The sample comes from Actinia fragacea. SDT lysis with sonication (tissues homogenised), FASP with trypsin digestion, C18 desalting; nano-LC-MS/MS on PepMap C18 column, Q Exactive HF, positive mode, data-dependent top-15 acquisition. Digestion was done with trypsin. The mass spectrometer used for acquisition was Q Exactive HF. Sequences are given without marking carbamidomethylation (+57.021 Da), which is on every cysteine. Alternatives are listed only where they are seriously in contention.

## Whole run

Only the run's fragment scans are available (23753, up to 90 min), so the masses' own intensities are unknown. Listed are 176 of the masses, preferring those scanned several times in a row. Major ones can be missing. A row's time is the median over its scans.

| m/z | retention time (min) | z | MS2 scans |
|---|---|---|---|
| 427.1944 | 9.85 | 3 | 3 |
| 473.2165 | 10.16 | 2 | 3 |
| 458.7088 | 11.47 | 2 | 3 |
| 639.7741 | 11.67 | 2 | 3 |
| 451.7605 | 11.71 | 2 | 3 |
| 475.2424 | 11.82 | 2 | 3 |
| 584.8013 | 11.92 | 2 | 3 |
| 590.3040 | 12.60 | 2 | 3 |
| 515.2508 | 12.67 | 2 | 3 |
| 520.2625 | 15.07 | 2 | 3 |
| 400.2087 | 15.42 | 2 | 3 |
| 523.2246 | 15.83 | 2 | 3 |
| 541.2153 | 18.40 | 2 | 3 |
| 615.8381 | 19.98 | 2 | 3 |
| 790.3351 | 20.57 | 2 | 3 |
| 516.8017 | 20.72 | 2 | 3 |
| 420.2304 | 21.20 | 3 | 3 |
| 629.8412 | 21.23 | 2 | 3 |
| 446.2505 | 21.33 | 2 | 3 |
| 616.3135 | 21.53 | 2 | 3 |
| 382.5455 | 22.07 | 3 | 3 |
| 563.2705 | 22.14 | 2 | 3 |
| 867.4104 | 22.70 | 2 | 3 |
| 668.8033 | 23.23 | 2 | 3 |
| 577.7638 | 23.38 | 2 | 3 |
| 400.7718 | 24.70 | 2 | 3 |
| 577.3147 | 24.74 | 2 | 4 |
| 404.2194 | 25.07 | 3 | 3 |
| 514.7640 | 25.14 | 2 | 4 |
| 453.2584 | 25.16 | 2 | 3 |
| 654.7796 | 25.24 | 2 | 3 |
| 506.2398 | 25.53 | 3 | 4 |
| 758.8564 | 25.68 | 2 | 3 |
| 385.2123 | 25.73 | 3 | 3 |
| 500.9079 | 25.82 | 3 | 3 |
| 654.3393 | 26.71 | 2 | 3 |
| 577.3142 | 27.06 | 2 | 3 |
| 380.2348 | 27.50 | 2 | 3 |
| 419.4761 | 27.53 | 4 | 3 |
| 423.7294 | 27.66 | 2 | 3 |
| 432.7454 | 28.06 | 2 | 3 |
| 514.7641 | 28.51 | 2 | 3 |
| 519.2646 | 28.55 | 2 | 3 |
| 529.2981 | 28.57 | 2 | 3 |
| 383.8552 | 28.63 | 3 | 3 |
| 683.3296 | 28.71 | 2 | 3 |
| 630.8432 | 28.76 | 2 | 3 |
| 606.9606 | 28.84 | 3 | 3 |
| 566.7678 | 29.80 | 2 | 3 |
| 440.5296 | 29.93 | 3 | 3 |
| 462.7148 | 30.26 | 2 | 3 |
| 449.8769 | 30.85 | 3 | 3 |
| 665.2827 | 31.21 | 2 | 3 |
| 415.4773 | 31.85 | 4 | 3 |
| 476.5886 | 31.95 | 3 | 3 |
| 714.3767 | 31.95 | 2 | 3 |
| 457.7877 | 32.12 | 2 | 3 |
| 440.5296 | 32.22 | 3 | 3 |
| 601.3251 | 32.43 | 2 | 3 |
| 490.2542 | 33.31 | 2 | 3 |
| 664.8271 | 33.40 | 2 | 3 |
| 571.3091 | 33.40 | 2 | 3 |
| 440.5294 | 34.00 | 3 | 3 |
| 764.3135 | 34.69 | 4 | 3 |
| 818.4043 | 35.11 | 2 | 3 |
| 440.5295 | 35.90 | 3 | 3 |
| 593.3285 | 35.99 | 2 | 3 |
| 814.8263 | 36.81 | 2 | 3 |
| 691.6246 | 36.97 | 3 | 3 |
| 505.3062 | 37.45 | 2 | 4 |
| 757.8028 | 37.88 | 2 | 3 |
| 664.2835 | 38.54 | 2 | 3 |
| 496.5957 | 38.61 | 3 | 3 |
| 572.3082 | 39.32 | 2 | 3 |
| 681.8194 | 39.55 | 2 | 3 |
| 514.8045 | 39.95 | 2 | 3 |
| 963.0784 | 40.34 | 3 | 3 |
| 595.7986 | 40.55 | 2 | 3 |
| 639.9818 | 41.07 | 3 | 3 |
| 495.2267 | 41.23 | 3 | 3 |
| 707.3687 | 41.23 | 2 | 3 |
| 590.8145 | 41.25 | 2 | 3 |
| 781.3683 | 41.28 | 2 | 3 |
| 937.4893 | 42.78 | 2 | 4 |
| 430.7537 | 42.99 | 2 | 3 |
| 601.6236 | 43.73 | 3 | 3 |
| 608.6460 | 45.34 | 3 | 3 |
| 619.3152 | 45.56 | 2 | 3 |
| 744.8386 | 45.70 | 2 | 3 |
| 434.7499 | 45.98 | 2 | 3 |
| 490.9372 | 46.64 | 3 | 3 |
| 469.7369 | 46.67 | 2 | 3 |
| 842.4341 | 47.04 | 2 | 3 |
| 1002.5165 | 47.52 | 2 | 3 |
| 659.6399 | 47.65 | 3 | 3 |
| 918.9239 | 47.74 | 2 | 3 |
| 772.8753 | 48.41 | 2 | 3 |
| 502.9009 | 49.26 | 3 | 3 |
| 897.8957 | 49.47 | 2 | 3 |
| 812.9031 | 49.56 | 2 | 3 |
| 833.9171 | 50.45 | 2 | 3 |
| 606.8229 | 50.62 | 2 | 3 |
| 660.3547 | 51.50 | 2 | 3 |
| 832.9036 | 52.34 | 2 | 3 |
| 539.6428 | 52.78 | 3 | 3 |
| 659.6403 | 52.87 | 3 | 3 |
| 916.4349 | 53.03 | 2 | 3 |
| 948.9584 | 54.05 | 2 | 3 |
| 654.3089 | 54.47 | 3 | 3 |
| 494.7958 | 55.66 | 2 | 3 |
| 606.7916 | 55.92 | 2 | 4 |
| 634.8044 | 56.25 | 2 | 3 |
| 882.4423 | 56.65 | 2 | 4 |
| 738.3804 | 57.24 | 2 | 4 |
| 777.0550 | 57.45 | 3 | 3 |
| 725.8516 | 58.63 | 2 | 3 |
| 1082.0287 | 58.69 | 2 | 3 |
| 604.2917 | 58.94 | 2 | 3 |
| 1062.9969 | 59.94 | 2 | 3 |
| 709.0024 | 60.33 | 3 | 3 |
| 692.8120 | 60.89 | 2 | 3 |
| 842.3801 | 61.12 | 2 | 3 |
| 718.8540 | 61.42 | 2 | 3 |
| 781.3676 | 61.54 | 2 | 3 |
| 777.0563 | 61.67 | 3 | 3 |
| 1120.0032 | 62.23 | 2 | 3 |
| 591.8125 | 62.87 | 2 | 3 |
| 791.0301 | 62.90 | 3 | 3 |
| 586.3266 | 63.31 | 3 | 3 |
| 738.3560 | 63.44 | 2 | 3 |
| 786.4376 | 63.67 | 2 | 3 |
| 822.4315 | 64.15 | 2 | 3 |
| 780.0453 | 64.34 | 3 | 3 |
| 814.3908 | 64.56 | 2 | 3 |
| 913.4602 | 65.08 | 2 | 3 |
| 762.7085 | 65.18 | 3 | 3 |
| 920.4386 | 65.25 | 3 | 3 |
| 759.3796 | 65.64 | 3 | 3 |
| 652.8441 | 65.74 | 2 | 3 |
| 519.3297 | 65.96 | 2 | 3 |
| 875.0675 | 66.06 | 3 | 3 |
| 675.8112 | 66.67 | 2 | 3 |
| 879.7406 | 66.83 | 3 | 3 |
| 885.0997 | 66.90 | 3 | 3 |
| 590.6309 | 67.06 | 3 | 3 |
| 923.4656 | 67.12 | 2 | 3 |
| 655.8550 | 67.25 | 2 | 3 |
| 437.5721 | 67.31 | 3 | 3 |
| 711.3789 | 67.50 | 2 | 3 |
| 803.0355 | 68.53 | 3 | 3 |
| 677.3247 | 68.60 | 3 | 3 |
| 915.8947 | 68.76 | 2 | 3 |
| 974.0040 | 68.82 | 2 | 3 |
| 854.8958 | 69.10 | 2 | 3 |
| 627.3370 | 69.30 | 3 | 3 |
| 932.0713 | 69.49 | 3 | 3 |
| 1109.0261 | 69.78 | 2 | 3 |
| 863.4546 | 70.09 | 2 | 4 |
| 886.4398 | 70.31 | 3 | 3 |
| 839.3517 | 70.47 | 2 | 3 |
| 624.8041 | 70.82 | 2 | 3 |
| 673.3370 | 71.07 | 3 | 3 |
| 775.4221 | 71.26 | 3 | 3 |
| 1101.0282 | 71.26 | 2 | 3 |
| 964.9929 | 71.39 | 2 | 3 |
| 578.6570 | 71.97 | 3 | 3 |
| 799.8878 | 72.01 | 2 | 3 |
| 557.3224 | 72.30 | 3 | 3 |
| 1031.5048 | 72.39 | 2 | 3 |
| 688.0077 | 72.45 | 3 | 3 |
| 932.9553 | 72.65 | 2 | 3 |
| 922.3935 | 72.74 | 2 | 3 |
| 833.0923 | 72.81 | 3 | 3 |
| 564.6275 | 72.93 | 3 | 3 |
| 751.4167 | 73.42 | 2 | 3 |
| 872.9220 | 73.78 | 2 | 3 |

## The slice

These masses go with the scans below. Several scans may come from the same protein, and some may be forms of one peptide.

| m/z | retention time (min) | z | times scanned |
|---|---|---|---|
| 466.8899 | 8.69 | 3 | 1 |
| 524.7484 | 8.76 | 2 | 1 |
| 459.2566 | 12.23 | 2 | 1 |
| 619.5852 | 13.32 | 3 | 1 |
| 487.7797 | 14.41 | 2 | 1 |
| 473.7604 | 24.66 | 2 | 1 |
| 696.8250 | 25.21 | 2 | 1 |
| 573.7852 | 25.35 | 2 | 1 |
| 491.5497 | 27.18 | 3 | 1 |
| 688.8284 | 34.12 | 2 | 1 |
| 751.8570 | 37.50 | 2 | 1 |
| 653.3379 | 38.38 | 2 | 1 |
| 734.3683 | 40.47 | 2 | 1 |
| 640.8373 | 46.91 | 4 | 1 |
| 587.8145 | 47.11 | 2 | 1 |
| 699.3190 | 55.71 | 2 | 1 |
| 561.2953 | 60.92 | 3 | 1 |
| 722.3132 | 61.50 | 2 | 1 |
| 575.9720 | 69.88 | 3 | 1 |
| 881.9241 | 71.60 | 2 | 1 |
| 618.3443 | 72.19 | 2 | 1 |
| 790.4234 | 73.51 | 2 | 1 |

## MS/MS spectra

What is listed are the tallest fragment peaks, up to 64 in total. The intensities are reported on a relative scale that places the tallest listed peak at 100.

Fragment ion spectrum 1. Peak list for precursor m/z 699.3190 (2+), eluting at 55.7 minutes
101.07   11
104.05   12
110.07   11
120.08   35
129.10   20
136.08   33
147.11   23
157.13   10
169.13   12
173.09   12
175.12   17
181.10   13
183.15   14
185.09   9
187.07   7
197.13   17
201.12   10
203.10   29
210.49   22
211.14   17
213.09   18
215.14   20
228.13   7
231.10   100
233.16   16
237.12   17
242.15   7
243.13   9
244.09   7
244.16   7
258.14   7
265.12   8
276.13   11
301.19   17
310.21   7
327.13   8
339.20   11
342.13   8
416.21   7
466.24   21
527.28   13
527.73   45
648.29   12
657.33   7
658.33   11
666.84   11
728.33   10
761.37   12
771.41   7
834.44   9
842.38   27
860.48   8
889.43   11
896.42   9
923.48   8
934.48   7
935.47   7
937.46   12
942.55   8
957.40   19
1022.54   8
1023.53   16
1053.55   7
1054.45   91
Peptide: TELPDNFDFSGR (prob. 0.99)
From: Uncharacterized protein LOC116297746 (LOC116297746, A0A6P8I265, Actinia tenebrosa)
Peak labels: 120.08 -> imm. F, 175.12 -> y1, 183.15 -> internal LP-CO, 203.10 -> a2, 211.14 -> internal LP, 213.09 -> b2-H2O, 215.14 -> internal EL-CO, 231.10 -> b2, 243.13 -> internal EL, 327.13 -> internal PDN, 466.24 -> y4, 527.73 -> y9^2, 728.33 -> y6, 842.38 -> y7, 957.40 -> y8, 1054.45 -> y9

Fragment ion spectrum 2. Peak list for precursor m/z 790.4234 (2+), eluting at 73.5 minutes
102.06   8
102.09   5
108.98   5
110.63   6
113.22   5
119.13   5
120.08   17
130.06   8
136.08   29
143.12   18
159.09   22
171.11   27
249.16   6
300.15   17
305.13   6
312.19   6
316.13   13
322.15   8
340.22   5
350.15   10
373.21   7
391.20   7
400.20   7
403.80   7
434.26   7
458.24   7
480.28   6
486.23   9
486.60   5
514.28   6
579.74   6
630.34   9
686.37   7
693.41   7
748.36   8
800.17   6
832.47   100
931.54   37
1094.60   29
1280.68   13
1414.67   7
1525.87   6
Peptide: GLEWYVPLTSVTSK (prob. 0.90)
From: Uncharacterized protein LOC116297746 (LOC116297746, A0A6P8I265, Actinia tenebrosa)
Peak labels: 102.06 -> imm. E, 136.08 -> imm. Y, 143.12 -> a2, 159.09 -> imm. W, 171.11 -> b2, 300.15 -> b3, 312.19 -> internal PLT, 316.13 -> internal EW, 322.15 -> internal WY-CO, 350.15 -> internal WY, 434.26 -> y4, 458.24 -> a4, 486.23 -> b4, 748.36 -> b6, 832.47 -> y8, 931.54 -> y9, 1094.60 -> y10, 1280.68 -> y11

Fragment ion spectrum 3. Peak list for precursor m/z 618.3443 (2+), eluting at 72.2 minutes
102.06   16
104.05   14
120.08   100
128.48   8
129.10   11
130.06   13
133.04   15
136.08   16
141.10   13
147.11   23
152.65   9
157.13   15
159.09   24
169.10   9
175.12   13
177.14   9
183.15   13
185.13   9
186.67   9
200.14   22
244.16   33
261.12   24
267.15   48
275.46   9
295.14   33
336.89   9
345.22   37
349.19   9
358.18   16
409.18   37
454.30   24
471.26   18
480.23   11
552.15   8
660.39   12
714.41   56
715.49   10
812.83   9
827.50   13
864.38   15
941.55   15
Peptide: FFNIPYPLPK (prob. 0.99)
From: Uncharacterized protein LOC116297746 (LOC116297746, A0A6P8I265, Actinia tenebrosa)
Peak labels: 120.08 -> imm. F, 129.10 -> y1-H2O, 136.08 -> imm. Y, 147.11 -> y1, 244.16 -> y2, 261.12 -> internal PY, 267.15 -> a2, 295.14 -> b2, 358.18 -> internal PYP, 409.18 -> b3, 454.30 -> y4, 471.26 -> internal IPYP, 714.41 -> y6, 827.50 -> y7, 941.55 -> y8

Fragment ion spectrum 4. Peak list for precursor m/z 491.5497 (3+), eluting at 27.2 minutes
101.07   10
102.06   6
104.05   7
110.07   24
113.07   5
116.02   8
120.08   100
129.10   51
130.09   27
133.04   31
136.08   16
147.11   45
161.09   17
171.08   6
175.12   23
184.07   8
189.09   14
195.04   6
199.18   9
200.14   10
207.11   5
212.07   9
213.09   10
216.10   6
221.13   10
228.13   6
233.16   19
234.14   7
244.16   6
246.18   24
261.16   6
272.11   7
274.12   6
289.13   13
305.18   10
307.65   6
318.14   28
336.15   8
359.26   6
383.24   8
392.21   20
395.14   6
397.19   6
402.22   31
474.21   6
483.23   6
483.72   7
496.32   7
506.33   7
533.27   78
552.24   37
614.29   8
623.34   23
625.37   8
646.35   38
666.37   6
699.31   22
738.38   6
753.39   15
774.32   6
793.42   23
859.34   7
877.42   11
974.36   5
Peptide: CKLPDCFCSGTK (prob. 0.99)
From: Uncharacterized protein LOC116302668 (LOC116302668, A0A6P8IM20, Actinia tenebrosa)
Peak labels: 120.08 -> imm. F, 129.10 -> y1-H2O, 130.09 -> y1-NH3, 133.04 -> a1, 147.11 -> y1, 272.11 -> b2-NH3, 289.13 -> b2, 305.18 -> y3, 307.65 -> b5^2, 392.21 -> y4, 395.14 -> internal FCS, 402.22 -> b3, 552.24 -> y5, 614.29 -> b5, 699.31 -> y6, 774.32 -> b6, 859.34 -> y7, 974.36 -> y8
Likely also present: TSFIGTAER, charge 2, m/z 491.25; its peaks: 175.12 -> y1, 189.09 -> b2, 336.15 -> b3, 533.27 -> y5, 646.35 -> y6, 793.42 -> y7

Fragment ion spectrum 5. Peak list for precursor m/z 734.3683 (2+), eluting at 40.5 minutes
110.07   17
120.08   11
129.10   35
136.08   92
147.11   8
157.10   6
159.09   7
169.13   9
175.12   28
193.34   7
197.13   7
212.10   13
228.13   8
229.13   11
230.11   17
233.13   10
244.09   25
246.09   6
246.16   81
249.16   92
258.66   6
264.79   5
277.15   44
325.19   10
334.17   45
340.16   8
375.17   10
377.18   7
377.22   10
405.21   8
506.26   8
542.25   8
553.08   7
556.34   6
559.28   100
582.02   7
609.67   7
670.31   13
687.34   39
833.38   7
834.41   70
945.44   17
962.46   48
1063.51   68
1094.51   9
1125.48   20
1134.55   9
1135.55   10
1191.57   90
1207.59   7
Peptide: YLGATQFQPTDAR (prob. 0.99)
From: Uncharacterized protein LOC116297746 (LOC116297746, A0A6P8I265, Actinia tenebrosa)
Peak labels: 120.08 -> imm. F, 136.08 -> imm. Y, 175.12 -> y1, 212.10 -> internal TQ-H2O, 229.13 -> y2-NH3, 230.11 -> internal TQ, 246.16 -> y2, 249.16 -> a2, 277.15 -> b2, 334.17 -> b3, 377.18 -> internal TQF, 377.22 -> a4, 405.21 -> b4, 506.26 -> b5, 542.25 -> y5-NH3, 559.28 -> y5, 670.31 -> y6-NH3, 687.34 -> y6, 834.41 -> y7, 945.44 -> y8-NH3, 962.46 -> y8, 1063.51 -> y9, 1134.55 -> y10, 1191.57 -> y11

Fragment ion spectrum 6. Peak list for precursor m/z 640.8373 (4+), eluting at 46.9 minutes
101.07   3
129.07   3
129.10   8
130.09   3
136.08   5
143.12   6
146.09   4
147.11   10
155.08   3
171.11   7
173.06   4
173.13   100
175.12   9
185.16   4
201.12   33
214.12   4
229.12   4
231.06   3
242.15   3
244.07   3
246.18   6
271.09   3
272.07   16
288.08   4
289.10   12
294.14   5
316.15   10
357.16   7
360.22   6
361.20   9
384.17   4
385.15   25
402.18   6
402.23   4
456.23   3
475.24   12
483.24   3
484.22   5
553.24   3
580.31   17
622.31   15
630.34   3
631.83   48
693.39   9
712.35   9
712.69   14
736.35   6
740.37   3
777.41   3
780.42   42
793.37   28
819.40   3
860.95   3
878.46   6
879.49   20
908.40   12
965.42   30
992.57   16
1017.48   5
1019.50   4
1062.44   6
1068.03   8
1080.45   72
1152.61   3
Peptide: VAAALPGMESTTDKTNKEDLIEVK (prob. 0.90)
From: Ras-related protein Rab-6A isoform X2 (LOC116300301, A0A6P8I8V4, Actinia tenebrosa)
Peak labels: 129.10 -> y1-H2O, 130.09 -> y1-NH3, 143.12 -> a2, 147.11 -> y1, 171.11 -> b2, 242.15 -> b3, 246.18 -> y2, 712.35 -> y19^3, 712.69 -> y19^3 iso1, 860.95 -> y15^2, 1019.50 -> y18^2, 1068.03 -> y19^2
Likely also present: QCLVSLGYNVK, charge 2, m/z 640.84; its peaks: 289.10 -> b2, 360.22 -> y3, 402.18 -> b3, 580.31 -> y5, 693.39 -> y6, 780.42 -> y7, 879.49 -> y8, 992.57 -> y9, 1152.61 -> y10

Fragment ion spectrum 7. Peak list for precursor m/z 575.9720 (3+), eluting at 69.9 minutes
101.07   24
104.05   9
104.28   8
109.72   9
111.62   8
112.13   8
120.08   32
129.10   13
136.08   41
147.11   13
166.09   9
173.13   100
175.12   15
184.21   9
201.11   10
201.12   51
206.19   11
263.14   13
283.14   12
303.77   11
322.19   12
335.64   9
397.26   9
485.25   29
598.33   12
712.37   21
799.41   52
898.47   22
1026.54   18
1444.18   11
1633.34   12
Peptide: TVLGPMTQVSNIYFR (prob. 0.99)
From: Basic proline-rich protein-like (LOC116304569, A0A6P8IVP7, Actinia tenebrosa)
Peak labels: 101.07 -> imm. Q, 104.05 -> imm. M, 120.08 -> imm. F, 136.08 -> imm. Y, 173.13 -> a2, 175.12 -> y1, 201.12 -> b2, 322.19 -> y2, 485.25 -> y3, 598.33 -> y4, 712.37 -> y5, 799.41 -> y6, 898.47 -> y7, 1026.54 -> y8

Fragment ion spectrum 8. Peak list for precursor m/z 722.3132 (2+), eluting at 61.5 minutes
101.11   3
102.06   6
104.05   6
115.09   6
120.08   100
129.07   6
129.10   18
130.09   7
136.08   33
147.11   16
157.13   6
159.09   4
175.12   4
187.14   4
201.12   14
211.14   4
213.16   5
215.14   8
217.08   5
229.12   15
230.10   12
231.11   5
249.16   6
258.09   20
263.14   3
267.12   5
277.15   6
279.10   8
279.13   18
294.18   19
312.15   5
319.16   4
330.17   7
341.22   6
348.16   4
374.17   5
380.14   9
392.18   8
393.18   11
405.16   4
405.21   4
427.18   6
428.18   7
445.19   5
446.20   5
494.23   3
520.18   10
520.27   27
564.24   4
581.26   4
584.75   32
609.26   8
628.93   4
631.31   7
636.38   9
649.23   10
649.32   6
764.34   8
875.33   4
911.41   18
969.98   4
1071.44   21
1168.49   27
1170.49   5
Peptide: GAFPCFDEPEFK (prob. 0.99)
From: Uncharacterized protein LOC116297746 (LOC116297746, A0A6P8I265, Actinia tenebrosa)
Peak labels: 101.11 -> imm. K, 102.06 -> imm. E, 120.08 -> imm. F, 129.07 -> b2, 129.10 -> y1-H2O, 130.09 -> y1-NH3, 147.11 -> y1, 230.10 -> internal PC-CO, 258.09 -> internal PC, 277.15 -> y2-NH3, 294.18 -> y2, 374.17 -> internal PEF, 405.16 -> internal FPC, 405.21 -> y3-H2O, 520.18 -> internal PCFD, 520.27 -> y4, 584.75 -> y9^2, 631.31 -> y5-H2O, 649.23 -> internal PCFDE, 649.32 -> y5, 764.34 -> y6, 911.41 -> y7, 1071.44 -> y8, 1168.49 -> y9

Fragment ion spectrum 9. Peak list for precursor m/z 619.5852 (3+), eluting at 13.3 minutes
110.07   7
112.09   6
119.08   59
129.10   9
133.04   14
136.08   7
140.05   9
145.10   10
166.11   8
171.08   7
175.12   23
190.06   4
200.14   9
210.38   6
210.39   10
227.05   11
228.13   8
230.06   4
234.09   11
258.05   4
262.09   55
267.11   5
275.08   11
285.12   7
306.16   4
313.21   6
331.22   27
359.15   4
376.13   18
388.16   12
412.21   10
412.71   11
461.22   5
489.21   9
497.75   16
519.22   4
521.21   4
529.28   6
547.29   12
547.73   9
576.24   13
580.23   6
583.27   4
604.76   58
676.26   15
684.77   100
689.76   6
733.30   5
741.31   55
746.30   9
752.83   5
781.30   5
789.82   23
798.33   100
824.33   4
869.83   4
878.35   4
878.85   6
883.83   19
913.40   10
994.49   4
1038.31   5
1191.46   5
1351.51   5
Peptide: TCNLCGGGSCQDTDRR (prob. 0.99)
From: Metalloendopeptidase (LOC116290999, A0A6P8HE49, Actinia tenebrosa)
Peak labels: 112.09 -> imm. R-NH3, 133.04 -> imm. C(cam), 166.11 -> y2^2, 175.12 -> y1, 200.14 -> internal NL-CO, 228.13 -> internal NL, 234.09 -> a2, 262.09 -> b2, 275.08 -> internal CN, 313.21 -> y2-H2O, 331.22 -> y2, 376.13 -> b3, 388.16 -> internal CNL, 461.22 -> a4, 489.21 -> b4, 519.22 -> y8^2, 529.28 -> y4-H2O, 547.29 -> y4, 547.73 -> y9^2, 576.24 -> y10^2, 604.76 -> y11^2, 676.26 -> y12-NH3^2, 684.77 -> y12^2, 741.31 -> y13^2, 789.82 -> y14-NH3^2, 798.33 -> y14^2, 869.83 -> y15-NH3^2, 878.35 -> y15^2, 878.85 -> y15^2 iso1, 1351.51 -> y12-NH3

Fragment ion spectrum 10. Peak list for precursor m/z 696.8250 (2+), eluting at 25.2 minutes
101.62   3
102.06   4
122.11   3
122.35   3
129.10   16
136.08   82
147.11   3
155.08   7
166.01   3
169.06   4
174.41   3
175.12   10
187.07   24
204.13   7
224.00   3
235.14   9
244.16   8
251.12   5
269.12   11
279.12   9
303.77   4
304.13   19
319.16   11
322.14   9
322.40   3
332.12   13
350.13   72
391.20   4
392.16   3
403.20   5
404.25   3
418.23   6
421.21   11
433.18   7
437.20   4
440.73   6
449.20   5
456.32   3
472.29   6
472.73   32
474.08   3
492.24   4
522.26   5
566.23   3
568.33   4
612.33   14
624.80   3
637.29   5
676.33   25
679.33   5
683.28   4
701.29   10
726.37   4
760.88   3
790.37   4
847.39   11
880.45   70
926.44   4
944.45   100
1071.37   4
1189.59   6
Peptide: EGYVPGNPSTM[Oxidation]PK (prob. 0.99)
From: Basic proline-rich protein-like (LOC116304569, A0A6P8IVP7, Actinia tenebrosa)
Peak labels: 102.06 -> a1, 129.10 -> y1-H2O, 136.08 -> imm. Y, 147.11 -> y1, 155.08 -> internal PG, 169.06 -> b2-H2O, 187.07 -> b2, 244.16 -> y2, 269.12 -> internal PGN, 322.14 -> a3, 332.12 -> b3-H2O, 350.13 -> b3, 391.20 -> y3, 421.21 -> a4, 433.18 -> internal PSTM[Oxidation], 440.73 -> y9-CH4SO^2, 449.20 -> b4, 472.73 -> y9^2, 522.26 -> y10^2, 612.33 -> y6-CH4SO, 676.33 -> y6, 726.37 -> y7-CH4SO, 790.37 -> y7, 847.39 -> y8, 880.45 -> y9-CH4SO, 926.44 -> y9-H2O, 944.45 -> y9

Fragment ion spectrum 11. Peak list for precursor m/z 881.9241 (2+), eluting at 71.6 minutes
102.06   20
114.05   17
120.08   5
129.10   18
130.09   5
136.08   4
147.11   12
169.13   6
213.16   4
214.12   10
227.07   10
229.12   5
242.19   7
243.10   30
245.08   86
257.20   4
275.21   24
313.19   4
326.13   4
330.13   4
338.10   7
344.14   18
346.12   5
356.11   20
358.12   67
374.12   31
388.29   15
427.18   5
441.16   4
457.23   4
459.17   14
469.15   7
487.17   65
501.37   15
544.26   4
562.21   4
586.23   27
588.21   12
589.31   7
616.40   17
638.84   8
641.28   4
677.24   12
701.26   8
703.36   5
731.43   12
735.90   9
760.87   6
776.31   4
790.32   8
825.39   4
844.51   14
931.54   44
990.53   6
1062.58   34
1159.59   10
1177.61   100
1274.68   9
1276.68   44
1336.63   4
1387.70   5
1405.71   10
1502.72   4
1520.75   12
Peptide: [Acetyl]-AEDEVDMSLDDIIKK (prob. 0.99)
From: THO complex subunit 4-like (LOC116299518, A0A6P8I7P6, Actinia tenebrosa)
Peak labels: 102.06 -> imm. E, 114.05 -> b1, 129.10 -> y1-H2O, 130.09 -> y1-NH3, 147.11 -> y1, 227.07 -> internal ED-H2O, 229.12 -> internal EV, 242.19 -> internal IK, 243.10 -> b2, 245.08 -> internal ED, 257.20 -> y2-H2O, 275.21 -> y2, 326.13 -> internal DEV-H2O, 330.13 -> a3, 344.14 -> internal DEV, 356.11 -> internal EDE-H2O, 358.12 -> b3, 374.12 -> internal EDE, 388.29 -> y3, 457.23 -> internal LDDI, 459.17 -> a4, 469.15 -> b4-H2O, 487.17 -> b4, 501.37 -> y4, 586.23 -> b5, 589.31 -> y10^2, 616.40 -> y5, 638.84 -> y11^2, 701.26 -> b6, 703.36 -> y12^2, 731.43 -> y6, 760.87 -> y13^2, 825.39 -> y14^2, 844.51 -> y7, 931.54 -> y8, 1062.58 -> y9, 1159.59 -> y10-H2O, 1177.61 -> y10, 1276.68 -> y11, 1387.70 -> y12-H2O, 1405.71 -> y12, 1502.72 -> y13-H2O, 1520.75 -> y13

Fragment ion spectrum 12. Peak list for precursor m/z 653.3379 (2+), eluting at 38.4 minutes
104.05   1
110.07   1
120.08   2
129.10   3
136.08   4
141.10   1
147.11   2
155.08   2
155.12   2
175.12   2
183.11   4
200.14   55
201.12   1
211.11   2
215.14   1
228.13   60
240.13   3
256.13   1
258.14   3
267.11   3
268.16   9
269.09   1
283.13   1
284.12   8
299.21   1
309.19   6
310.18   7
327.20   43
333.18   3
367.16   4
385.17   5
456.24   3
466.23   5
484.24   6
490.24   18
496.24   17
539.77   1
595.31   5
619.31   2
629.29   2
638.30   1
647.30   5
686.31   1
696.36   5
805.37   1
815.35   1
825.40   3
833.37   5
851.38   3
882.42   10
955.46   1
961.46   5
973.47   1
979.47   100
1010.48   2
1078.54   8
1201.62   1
Peptide: NLVPGETVYGEK (prob. 0.99)
From: rRNA 2'-O-methyltransferase fibrillarin (LOC116297154, A0A6P8I952, Actinia tenebrosa)
Peak labels: 129.10 -> y1-H2O, 136.08 -> imm. Y, 147.11 -> y1, 155.08 -> internal PG, 183.11 -> internal TV-H2O, 200.14 -> a2, 201.12 -> internal TV, 211.11 -> b2-NH3, 228.13 -> b2, 258.14 -> y2-H2O, 284.12 -> internal PGE, 299.21 -> a3, 309.19 -> b3-H2O, 310.18 -> b3-NH3, 327.20 -> b3, 333.18 -> y3, 385.17 -> internal PGET, 484.24 -> internal PGETV, 490.24 -> y9^2, 496.24 -> y4, 539.77 -> y10^2, 595.31 -> y5, 647.30 -> internal PGETVY, 696.36 -> y6, 825.40 -> y7, 882.42 -> y8, 961.46 -> y9-H2O, 979.47 -> y9, 1078.54 -> y10

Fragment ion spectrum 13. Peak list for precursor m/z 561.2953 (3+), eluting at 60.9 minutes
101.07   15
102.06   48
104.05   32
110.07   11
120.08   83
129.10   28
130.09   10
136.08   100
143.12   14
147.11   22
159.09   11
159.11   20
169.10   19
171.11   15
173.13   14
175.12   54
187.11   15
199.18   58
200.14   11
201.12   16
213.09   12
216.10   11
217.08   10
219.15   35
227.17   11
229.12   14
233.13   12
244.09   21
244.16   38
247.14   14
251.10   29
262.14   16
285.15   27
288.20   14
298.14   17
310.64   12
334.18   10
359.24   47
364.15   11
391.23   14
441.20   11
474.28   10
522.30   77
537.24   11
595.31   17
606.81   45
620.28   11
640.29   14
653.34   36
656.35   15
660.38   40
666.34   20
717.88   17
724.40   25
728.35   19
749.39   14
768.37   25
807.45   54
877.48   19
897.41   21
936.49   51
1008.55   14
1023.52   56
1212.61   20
Peptide: no peptide assigned

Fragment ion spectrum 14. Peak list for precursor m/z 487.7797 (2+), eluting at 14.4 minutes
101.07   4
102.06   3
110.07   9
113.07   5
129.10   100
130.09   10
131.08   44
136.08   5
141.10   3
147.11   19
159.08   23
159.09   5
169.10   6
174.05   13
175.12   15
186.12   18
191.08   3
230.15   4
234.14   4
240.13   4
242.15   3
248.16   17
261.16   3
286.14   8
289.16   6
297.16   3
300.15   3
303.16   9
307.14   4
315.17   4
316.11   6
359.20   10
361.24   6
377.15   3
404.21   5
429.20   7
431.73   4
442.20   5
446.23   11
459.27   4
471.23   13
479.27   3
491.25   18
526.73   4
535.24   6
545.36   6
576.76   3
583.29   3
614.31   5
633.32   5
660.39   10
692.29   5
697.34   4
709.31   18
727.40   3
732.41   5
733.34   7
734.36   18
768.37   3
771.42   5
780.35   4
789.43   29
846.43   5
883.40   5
Peptide: GKEDALITK (prob. 0.99)
From: rRNA 2'-O-methyltransferase fibrillarin (LOC116297154, A0A6P8I952, Actinia tenebrosa)
Peak labels: 102.06 -> imm. E, 129.10 -> y1-H2O, 130.09 -> y1-NH3, 147.11 -> y1, 169.10 -> b2-NH3, 186.12 -> b2, 230.15 -> y2-H2O, 248.16 -> y2, 297.16 -> b3-H2O, 300.15 -> internal DAL, 315.17 -> b3, 316.11 -> internal EDA, 361.24 -> y3, 429.20 -> internal EDAL, 459.27 -> y8^2, 545.36 -> y5, 614.31 -> b6, 660.39 -> y6, 727.40 -> b7, 771.42 -> y7-H2O, 789.43 -> y7

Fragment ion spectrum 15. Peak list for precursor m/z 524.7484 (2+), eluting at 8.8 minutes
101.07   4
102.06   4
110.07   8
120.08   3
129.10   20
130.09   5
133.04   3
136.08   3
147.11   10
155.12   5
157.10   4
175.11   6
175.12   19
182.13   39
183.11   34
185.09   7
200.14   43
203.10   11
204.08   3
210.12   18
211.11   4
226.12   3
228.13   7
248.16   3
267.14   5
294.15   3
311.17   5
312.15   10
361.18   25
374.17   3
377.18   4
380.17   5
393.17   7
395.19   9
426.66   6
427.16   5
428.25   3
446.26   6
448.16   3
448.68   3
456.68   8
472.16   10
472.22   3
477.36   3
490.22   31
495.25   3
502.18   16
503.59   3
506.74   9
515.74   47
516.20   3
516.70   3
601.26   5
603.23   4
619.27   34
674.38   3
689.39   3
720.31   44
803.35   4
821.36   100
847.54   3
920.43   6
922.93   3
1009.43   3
Peptide: QVTTEEGER (prob. 0.99)
From: Ras-related protein Rab-6A isoform X2 (LOC116300301, A0A6P8I8V4, Actinia tenebrosa)
Peak labels: 101.07 -> a1, 102.06 -> imm. E, 175.11 -> internal TT-CO, 175.12 -> y1, 185.09 -> internal TT-H2O, 200.14 -> a2, 203.10 -> internal TT, 210.12 -> b2-H2O, 211.11 -> b2-NH3, 228.13 -> b2, 311.17 -> b3-H2O, 312.15 -> b3-NH3, 361.18 -> y3, 472.22 -> y4-H2O, 490.22 -> y4, 515.74 -> prec-H2O^2, 601.26 -> y5-H2O, 619.27 -> y5, 720.31 -> y6, 803.35 -> y7-H2O, 821.36 -> y7, 920.43 -> y8

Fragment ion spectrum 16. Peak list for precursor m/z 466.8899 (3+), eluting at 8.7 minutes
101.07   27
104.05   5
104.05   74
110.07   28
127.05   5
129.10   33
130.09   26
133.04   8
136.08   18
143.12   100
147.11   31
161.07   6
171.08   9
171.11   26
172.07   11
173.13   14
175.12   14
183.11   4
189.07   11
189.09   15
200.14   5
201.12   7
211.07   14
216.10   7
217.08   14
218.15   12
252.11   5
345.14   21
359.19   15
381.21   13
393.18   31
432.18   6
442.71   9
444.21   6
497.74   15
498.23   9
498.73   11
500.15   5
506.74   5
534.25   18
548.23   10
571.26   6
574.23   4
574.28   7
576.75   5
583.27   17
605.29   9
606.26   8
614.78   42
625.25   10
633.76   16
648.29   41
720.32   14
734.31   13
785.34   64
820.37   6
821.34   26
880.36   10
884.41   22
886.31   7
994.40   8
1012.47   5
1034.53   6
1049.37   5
Peptide: AVSEQVHNCQAR (prob. 0.99)
From: Uncharacterized protein LOC116288302 (LOC116288302, A0A6P8HED8, Actinia tenebrosa)
Peak labels: 101.07 -> imm. Q, 110.07 -> imm. H, 133.04 -> imm. C(cam), 143.12 -> a2, 171.11 -> b2, 175.12 -> y1, 189.09 -> internal SE-CO, 217.08 -> internal SE, 252.11 -> internal HN, 345.14 -> internal SEQ, 393.18 -> y6^2, 442.71 -> y7^2, 444.21 -> internal VSEQ, 506.74 -> y8^2, 534.25 -> y4, 571.26 -> y9^2, 606.26 -> y10-NH3^2, 614.78 -> y10^2, 648.29 -> y5, 785.34 -> y6, 884.41 -> y7, 1012.47 -> y8

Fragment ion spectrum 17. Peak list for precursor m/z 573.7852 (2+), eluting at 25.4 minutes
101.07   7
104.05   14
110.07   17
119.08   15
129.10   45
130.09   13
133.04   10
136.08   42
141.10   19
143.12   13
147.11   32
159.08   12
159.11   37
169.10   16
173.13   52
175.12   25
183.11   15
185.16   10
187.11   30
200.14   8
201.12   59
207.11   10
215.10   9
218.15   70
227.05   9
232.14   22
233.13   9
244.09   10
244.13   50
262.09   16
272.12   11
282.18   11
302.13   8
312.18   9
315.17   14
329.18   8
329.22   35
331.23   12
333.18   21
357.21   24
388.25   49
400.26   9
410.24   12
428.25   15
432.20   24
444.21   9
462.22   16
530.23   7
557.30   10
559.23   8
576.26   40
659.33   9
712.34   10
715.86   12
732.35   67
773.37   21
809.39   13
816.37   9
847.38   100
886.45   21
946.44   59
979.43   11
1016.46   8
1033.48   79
Peptide: ISVDGVNEGEK (prob. 0.99)
From: rRNA 2'-O-methyltransferase fibrillarin (LOC116297154, A0A6P8I952, Actinia tenebrosa)
Peak labels: 129.10 -> y1-H2O, 130.09 -> y1-NH3, 147.11 -> y1, 159.11 -> internal SV-CO, 169.10 -> internal SV-H2O, 173.13 -> a2, 183.11 -> b2-H2O, 187.11 -> internal SV, 201.12 -> b2, 215.10 -> internal VD, 244.09 -> internal NE, 272.12 -> internal VDG, 282.18 -> b3-H2O, 302.13 -> internal SVD, 315.17 -> y3-H2O, 333.18 -> y3, 444.21 -> y4-H2O, 462.22 -> y4, 559.23 -> y5-NH3, 576.26 -> y5, 732.35 -> y7, 847.38 -> y8, 946.44 -> y9, 1033.48 -> y10

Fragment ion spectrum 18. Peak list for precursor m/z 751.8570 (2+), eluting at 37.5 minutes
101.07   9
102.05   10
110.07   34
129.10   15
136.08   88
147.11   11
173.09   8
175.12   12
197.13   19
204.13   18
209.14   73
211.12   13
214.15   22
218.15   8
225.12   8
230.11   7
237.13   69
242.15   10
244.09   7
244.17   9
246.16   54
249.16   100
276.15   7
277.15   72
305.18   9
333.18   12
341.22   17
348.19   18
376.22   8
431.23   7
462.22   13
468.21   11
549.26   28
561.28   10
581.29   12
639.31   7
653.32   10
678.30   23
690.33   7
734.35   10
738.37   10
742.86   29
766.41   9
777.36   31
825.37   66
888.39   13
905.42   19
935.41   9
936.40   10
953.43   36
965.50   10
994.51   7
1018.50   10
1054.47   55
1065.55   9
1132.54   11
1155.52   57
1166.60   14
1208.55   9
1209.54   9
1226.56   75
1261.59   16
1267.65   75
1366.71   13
Peptide: YLATTQFESTDAR (prob. 0.99)
From: Uncharacterized protein LOC116297746 (LOC116297746, A0A6P8I265, Actinia tenebrosa)
Peak labels: 101.07 -> imm. Q, 102.05 -> imm. E, 136.08 -> imm. Y, 173.09 -> internal AT, 175.12 -> y1, 230.11 -> internal TQ, 246.16 -> y2, 249.16 -> a2, 277.15 -> b2, 348.19 -> b3, 431.23 -> b4-H2O, 468.21 -> y8-H2O^2, 549.26 -> y5, 678.30 -> y6, 825.37 -> y7, 935.41 -> y8-H2O, 936.40 -> y8-NH3, 953.43 -> y8, 1054.47 -> y9, 1155.52 -> y10, 1208.55 -> y11-H2O, 1209.54 -> y11-NH3, 1226.56 -> y11
Likely also present: HVTTAEVLNYASAK, charge 2, m/z 752.39; its peaks: 147.11 -> y1, 218.15 -> y2, 237.13 -> b2, 305.18 -> y3, 376.22 -> y4, 639.31 -> b6, 653.32 -> y6, 738.37 -> b7, 766.41 -> y7, 965.50 -> b9, 994.51 -> y9, 1065.55 -> y10, 1166.60 -> y11, 1267.65 -> y12, 1366.71 -> y13

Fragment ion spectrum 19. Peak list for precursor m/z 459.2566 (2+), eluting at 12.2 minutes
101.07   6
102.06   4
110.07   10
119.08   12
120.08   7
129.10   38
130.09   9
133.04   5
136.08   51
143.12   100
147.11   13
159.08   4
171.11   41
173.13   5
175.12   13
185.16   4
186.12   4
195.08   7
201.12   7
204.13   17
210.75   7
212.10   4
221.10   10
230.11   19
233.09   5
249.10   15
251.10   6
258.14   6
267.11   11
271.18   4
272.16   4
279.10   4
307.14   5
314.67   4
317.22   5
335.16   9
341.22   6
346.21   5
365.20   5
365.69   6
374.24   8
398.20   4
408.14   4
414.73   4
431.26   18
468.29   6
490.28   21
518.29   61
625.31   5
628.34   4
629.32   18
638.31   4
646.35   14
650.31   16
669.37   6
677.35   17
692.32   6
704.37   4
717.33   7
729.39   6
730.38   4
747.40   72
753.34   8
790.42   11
Peptide: AVTQSGGLGK (prob. 0.99)
From: dCMP deaminase (LOC116286849, A0A6P8H1R2, Actinia tenebrosa)
Peak labels: 101.07 -> imm. Q, 129.10 -> y1-H2O, 130.09 -> y1-NH3, 143.12 -> a2, 147.11 -> y1, 171.11 -> b2, 173.13 -> internal VT-CO, 186.12 -> y2-H2O, 201.12 -> internal VT, 204.13 -> y2, 212.10 -> internal TQ-H2O, 230.11 -> internal TQ, 272.16 -> b3, 314.67 -> y7-H2O^2, 317.22 -> y3, 365.20 -> y8-H2O^2, 365.69 -> y8-NH3^2, 374.24 -> y4, 414.73 -> y9-H2O^2, 431.26 -> y5, 518.29 -> y6, 628.34 -> y7-H2O, 629.32 -> y7-NH3, 646.35 -> y7, 729.39 -> y8-H2O, 747.40 -> y8

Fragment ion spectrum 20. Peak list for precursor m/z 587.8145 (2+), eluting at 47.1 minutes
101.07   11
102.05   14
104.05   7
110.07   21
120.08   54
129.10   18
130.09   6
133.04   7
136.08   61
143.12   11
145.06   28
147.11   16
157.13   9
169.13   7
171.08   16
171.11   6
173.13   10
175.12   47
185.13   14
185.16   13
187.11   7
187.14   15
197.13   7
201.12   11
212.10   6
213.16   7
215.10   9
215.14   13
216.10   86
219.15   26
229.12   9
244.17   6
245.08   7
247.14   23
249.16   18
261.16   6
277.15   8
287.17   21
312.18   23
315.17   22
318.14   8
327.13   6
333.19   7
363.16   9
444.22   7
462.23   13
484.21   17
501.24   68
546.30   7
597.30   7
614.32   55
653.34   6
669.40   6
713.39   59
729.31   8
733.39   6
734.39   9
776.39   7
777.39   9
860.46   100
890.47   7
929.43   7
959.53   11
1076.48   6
Peptide: SGAVFVLPNDR (prob. 0.99)
From: dCMP deaminase (LOC116286849, A0A6P8H1R2, Actinia tenebrosa)
Peak labels: 120.08 -> imm. F, 143.12 -> internal AV-CO, 145.06 -> b2, 171.11 -> internal AV, 175.12 -> y1, 185.16 -> internal VL-CO, 212.10 -> internal PN, 213.16 -> internal VL, 216.10 -> b3, 219.15 -> internal VF-CO, 247.14 -> internal VF, 287.17 -> a4, 315.17 -> b4, 327.13 -> internal PND, 444.22 -> b5-H2O, 462.23 -> b5, 484.21 -> y4-NH3, 501.24 -> y4, 597.30 -> y5-NH3, 614.32 -> y5, 713.39 -> y6, 860.46 -> y7, 959.53 -> y8

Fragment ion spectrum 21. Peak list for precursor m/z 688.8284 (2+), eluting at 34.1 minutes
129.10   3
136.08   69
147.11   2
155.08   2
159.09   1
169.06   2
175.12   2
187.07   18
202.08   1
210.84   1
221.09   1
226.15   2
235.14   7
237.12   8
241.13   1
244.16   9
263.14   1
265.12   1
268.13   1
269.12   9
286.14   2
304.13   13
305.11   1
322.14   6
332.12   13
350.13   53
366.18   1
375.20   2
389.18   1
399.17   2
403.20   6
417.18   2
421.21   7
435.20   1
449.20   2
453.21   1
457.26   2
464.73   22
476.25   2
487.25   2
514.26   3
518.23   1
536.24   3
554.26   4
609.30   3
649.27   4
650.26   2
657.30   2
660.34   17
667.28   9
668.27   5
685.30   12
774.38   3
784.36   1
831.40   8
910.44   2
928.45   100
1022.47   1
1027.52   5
Compared with scan 10, the neutral mass is about 15.99 Da lighter. Recurring here: that scan's b2, b3, b4, y1 and y2. Shifted by that mass: scan 10's y3 to 375.20, y6 to 660.34, y7 to 774.38, y8 to 831.40, y9 to 928.45.
Peptide: EGYVPGNPSTMPK (prob. 0.99)
From: Basic proline-rich protein-like (LOC116304569, A0A6P8IVP7, Actinia tenebrosa)
Peak labels: 129.10 -> y1-H2O, 136.08 -> imm. Y, 147.11 -> y1, 155.08 -> internal PG, 169.06 -> b2-H2O, 187.07 -> b2, 221.09 -> internal GY, 226.15 -> y2-H2O, 235.14 -> internal YV-CO, 244.16 -> y2, 263.14 -> internal YV, 268.13 -> internal PST-H2O, 269.12 -> internal PGN, 286.14 -> internal PST, 322.14 -> a3, 332.12 -> b3-H2O, 350.13 -> b3, 366.18 -> internal PGNP, 375.20 -> y3, 417.18 -> internal PSTM, 421.21 -> a4, 449.20 -> b4, 453.21 -> internal PGNPS, 464.73 -> y9^2, 476.25 -> y4, 514.26 -> y10^2, 554.26 -> internal PGNPST, 660.34 -> y6, 774.38 -> y7, 831.40 -> y8, 910.44 -> y9-H2O, 928.45 -> y9, 1027.52 -> y10

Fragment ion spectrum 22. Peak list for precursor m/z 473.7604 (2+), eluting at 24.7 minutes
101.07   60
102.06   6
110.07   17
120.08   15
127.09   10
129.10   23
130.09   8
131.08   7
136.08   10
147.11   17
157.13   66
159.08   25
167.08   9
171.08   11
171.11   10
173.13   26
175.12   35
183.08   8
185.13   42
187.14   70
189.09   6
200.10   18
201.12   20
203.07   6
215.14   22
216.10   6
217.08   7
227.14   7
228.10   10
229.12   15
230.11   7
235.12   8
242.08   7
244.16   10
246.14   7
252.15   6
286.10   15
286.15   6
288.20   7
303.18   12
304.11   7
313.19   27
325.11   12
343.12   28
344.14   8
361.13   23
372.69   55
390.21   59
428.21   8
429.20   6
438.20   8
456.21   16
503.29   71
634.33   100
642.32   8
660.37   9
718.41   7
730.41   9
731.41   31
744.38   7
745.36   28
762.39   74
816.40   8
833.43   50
Peptide: LAQMLSQR (prob. 0.99)
From: dCMP deaminase (LOC116286849, A0A6P8H1R2, Actinia tenebrosa)
Peak labels: 101.07 -> imm. Q, 157.13 -> a2, 173.13 -> internal LS-CO, 175.12 -> y1, 185.13 -> b2, 200.10 -> internal AQ, 201.12 -> internal LS, 216.10 -> internal SQ, 252.15 -> y4^2, 286.15 -> y2-NH3, 303.18 -> y2, 313.19 -> b3, 372.69 -> y6-H2O^2, 390.21 -> y3, 503.29 -> y4, 634.33 -> y5, 744.38 -> y6-H2O, 745.36 -> y6-NH3, 762.39 -> y6, 816.40 -> y7-NH3, 833.43 -> y7

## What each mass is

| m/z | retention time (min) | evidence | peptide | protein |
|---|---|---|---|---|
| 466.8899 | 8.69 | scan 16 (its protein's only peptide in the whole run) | AVSEQVHNCQAR | Uncharacterized protein LOC116288302 (A0A6P8HED8) (rests on one peptide) |
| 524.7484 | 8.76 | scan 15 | QVTTEEGER | Ras-related protein Rab-6A isoform X2 (A0A6P8I8V4) |
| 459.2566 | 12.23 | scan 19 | AVTQSGGLGK | dCMP deaminase (A0A6P8H1R2) |
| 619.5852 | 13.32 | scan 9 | TCNLCGGGSCQDTDRR | Metalloendopeptidase (A0A6P8HE49) |
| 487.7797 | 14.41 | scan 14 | GKEDALITK | rRNA 2'-O-methyltransferase fibrillarin (A0A6P8I952) |
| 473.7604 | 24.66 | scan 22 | LAQMLSQR | dCMP deaminase (A0A6P8H1R2) |
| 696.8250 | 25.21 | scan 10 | EGYVPGNPSTM[Oxidation]PK | Basic proline-rich protein-like (A0A6P8IVP7) |
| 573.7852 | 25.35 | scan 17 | ISVDGVNEGEK | rRNA 2'-O-methyltransferase fibrillarin (A0A6P8I952) |
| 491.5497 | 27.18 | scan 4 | CKLPDCFCSGTK | Uncharacterized protein LOC116302668 (A0A6P8IM20) |
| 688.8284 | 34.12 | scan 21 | EGYVPGNPSTMPK | Basic proline-rich protein-like (A0A6P8IVP7) |
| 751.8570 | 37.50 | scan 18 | YLATTQFESTDAR | Uncharacterized protein LOC116297746 (A0A6P8I265) |
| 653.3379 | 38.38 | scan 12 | NLVPGETVYGEK | rRNA 2'-O-methyltransferase fibrillarin (A0A6P8I952) |
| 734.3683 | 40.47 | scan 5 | YLGATQFQPTDAR | Uncharacterized protein LOC116297746 (A0A6P8I265) |
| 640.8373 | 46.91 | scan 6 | VAAALPGMESTTDKTNKEDLIEVK | Ras-related protein Rab-6A isoform X2 (A0A6P8I8V4) |
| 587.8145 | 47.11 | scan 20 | SGAVFVLPNDR | dCMP deaminase (A0A6P8H1R2) |
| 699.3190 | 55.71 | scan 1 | TELPDNFDFSGR | Uncharacterized protein LOC116297746 (A0A6P8I265) |
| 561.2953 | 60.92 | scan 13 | unknown | - |
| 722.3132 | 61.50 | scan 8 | GAFPCFDEPEFK | Uncharacterized protein LOC116297746 (A0A6P8I265) |
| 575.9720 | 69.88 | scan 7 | TVLGPMTQVSNIYFR | Basic proline-rich protein-like (A0A6P8IVP7) |
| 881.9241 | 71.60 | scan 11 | [Acetyl]-AEDEVDMSLDDIIKK | THO complex subunit 4-like (A0A6P8I7P6) |
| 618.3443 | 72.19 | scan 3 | FFNIPYPLPK | Uncharacterized protein LOC116297746 (A0A6P8I265) |
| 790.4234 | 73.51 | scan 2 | GLEWYVPLTSVTSK | Uncharacterized protein LOC116297746 (A0A6P8I265) |

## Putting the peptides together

- Scans 1, 2, 3, 5, 8 and 18: 6 peptides of Uncharacterized protein LOC116297746 (LOC116297746, A0A6P8I265, Actinia tenebrosa). These scans cover residues 42-53, 148-160, 516-529, 1143-1167 and 1263-1272 of its 1896 residues.
- Scans 6 and 15: 2 peptides of Ras-related protein Rab-6A isoform X2 (LOC116300301, A0A6P8I8V4, Actinia tenebrosa). These scans cover residues 133-141 and 168-191 of its 208 residues.
- Scans 7, 10 and 21: 2 peptides of Basic proline-rich protein-like (LOC116304569, A0A6P8IVP7, Actinia tenebrosa). These scans cover residues 234-261 of its 302 residues.
- Scans 12, 14 and 17: 3 peptides of rRNA 2'-O-methyltransferase fibrillarin (LOC116297154, A0A6P8I952, Actinia tenebrosa). These scans cover residues 76-96 and 98-108 of its 297 residues.
- Scans 19, 20 and 22: 3 peptides of dCMP deaminase (LOC116286849, A0A6P8H1R2, Actinia tenebrosa). These scans cover residues 70-80, 304-313 and 338-345 of its 491 residues.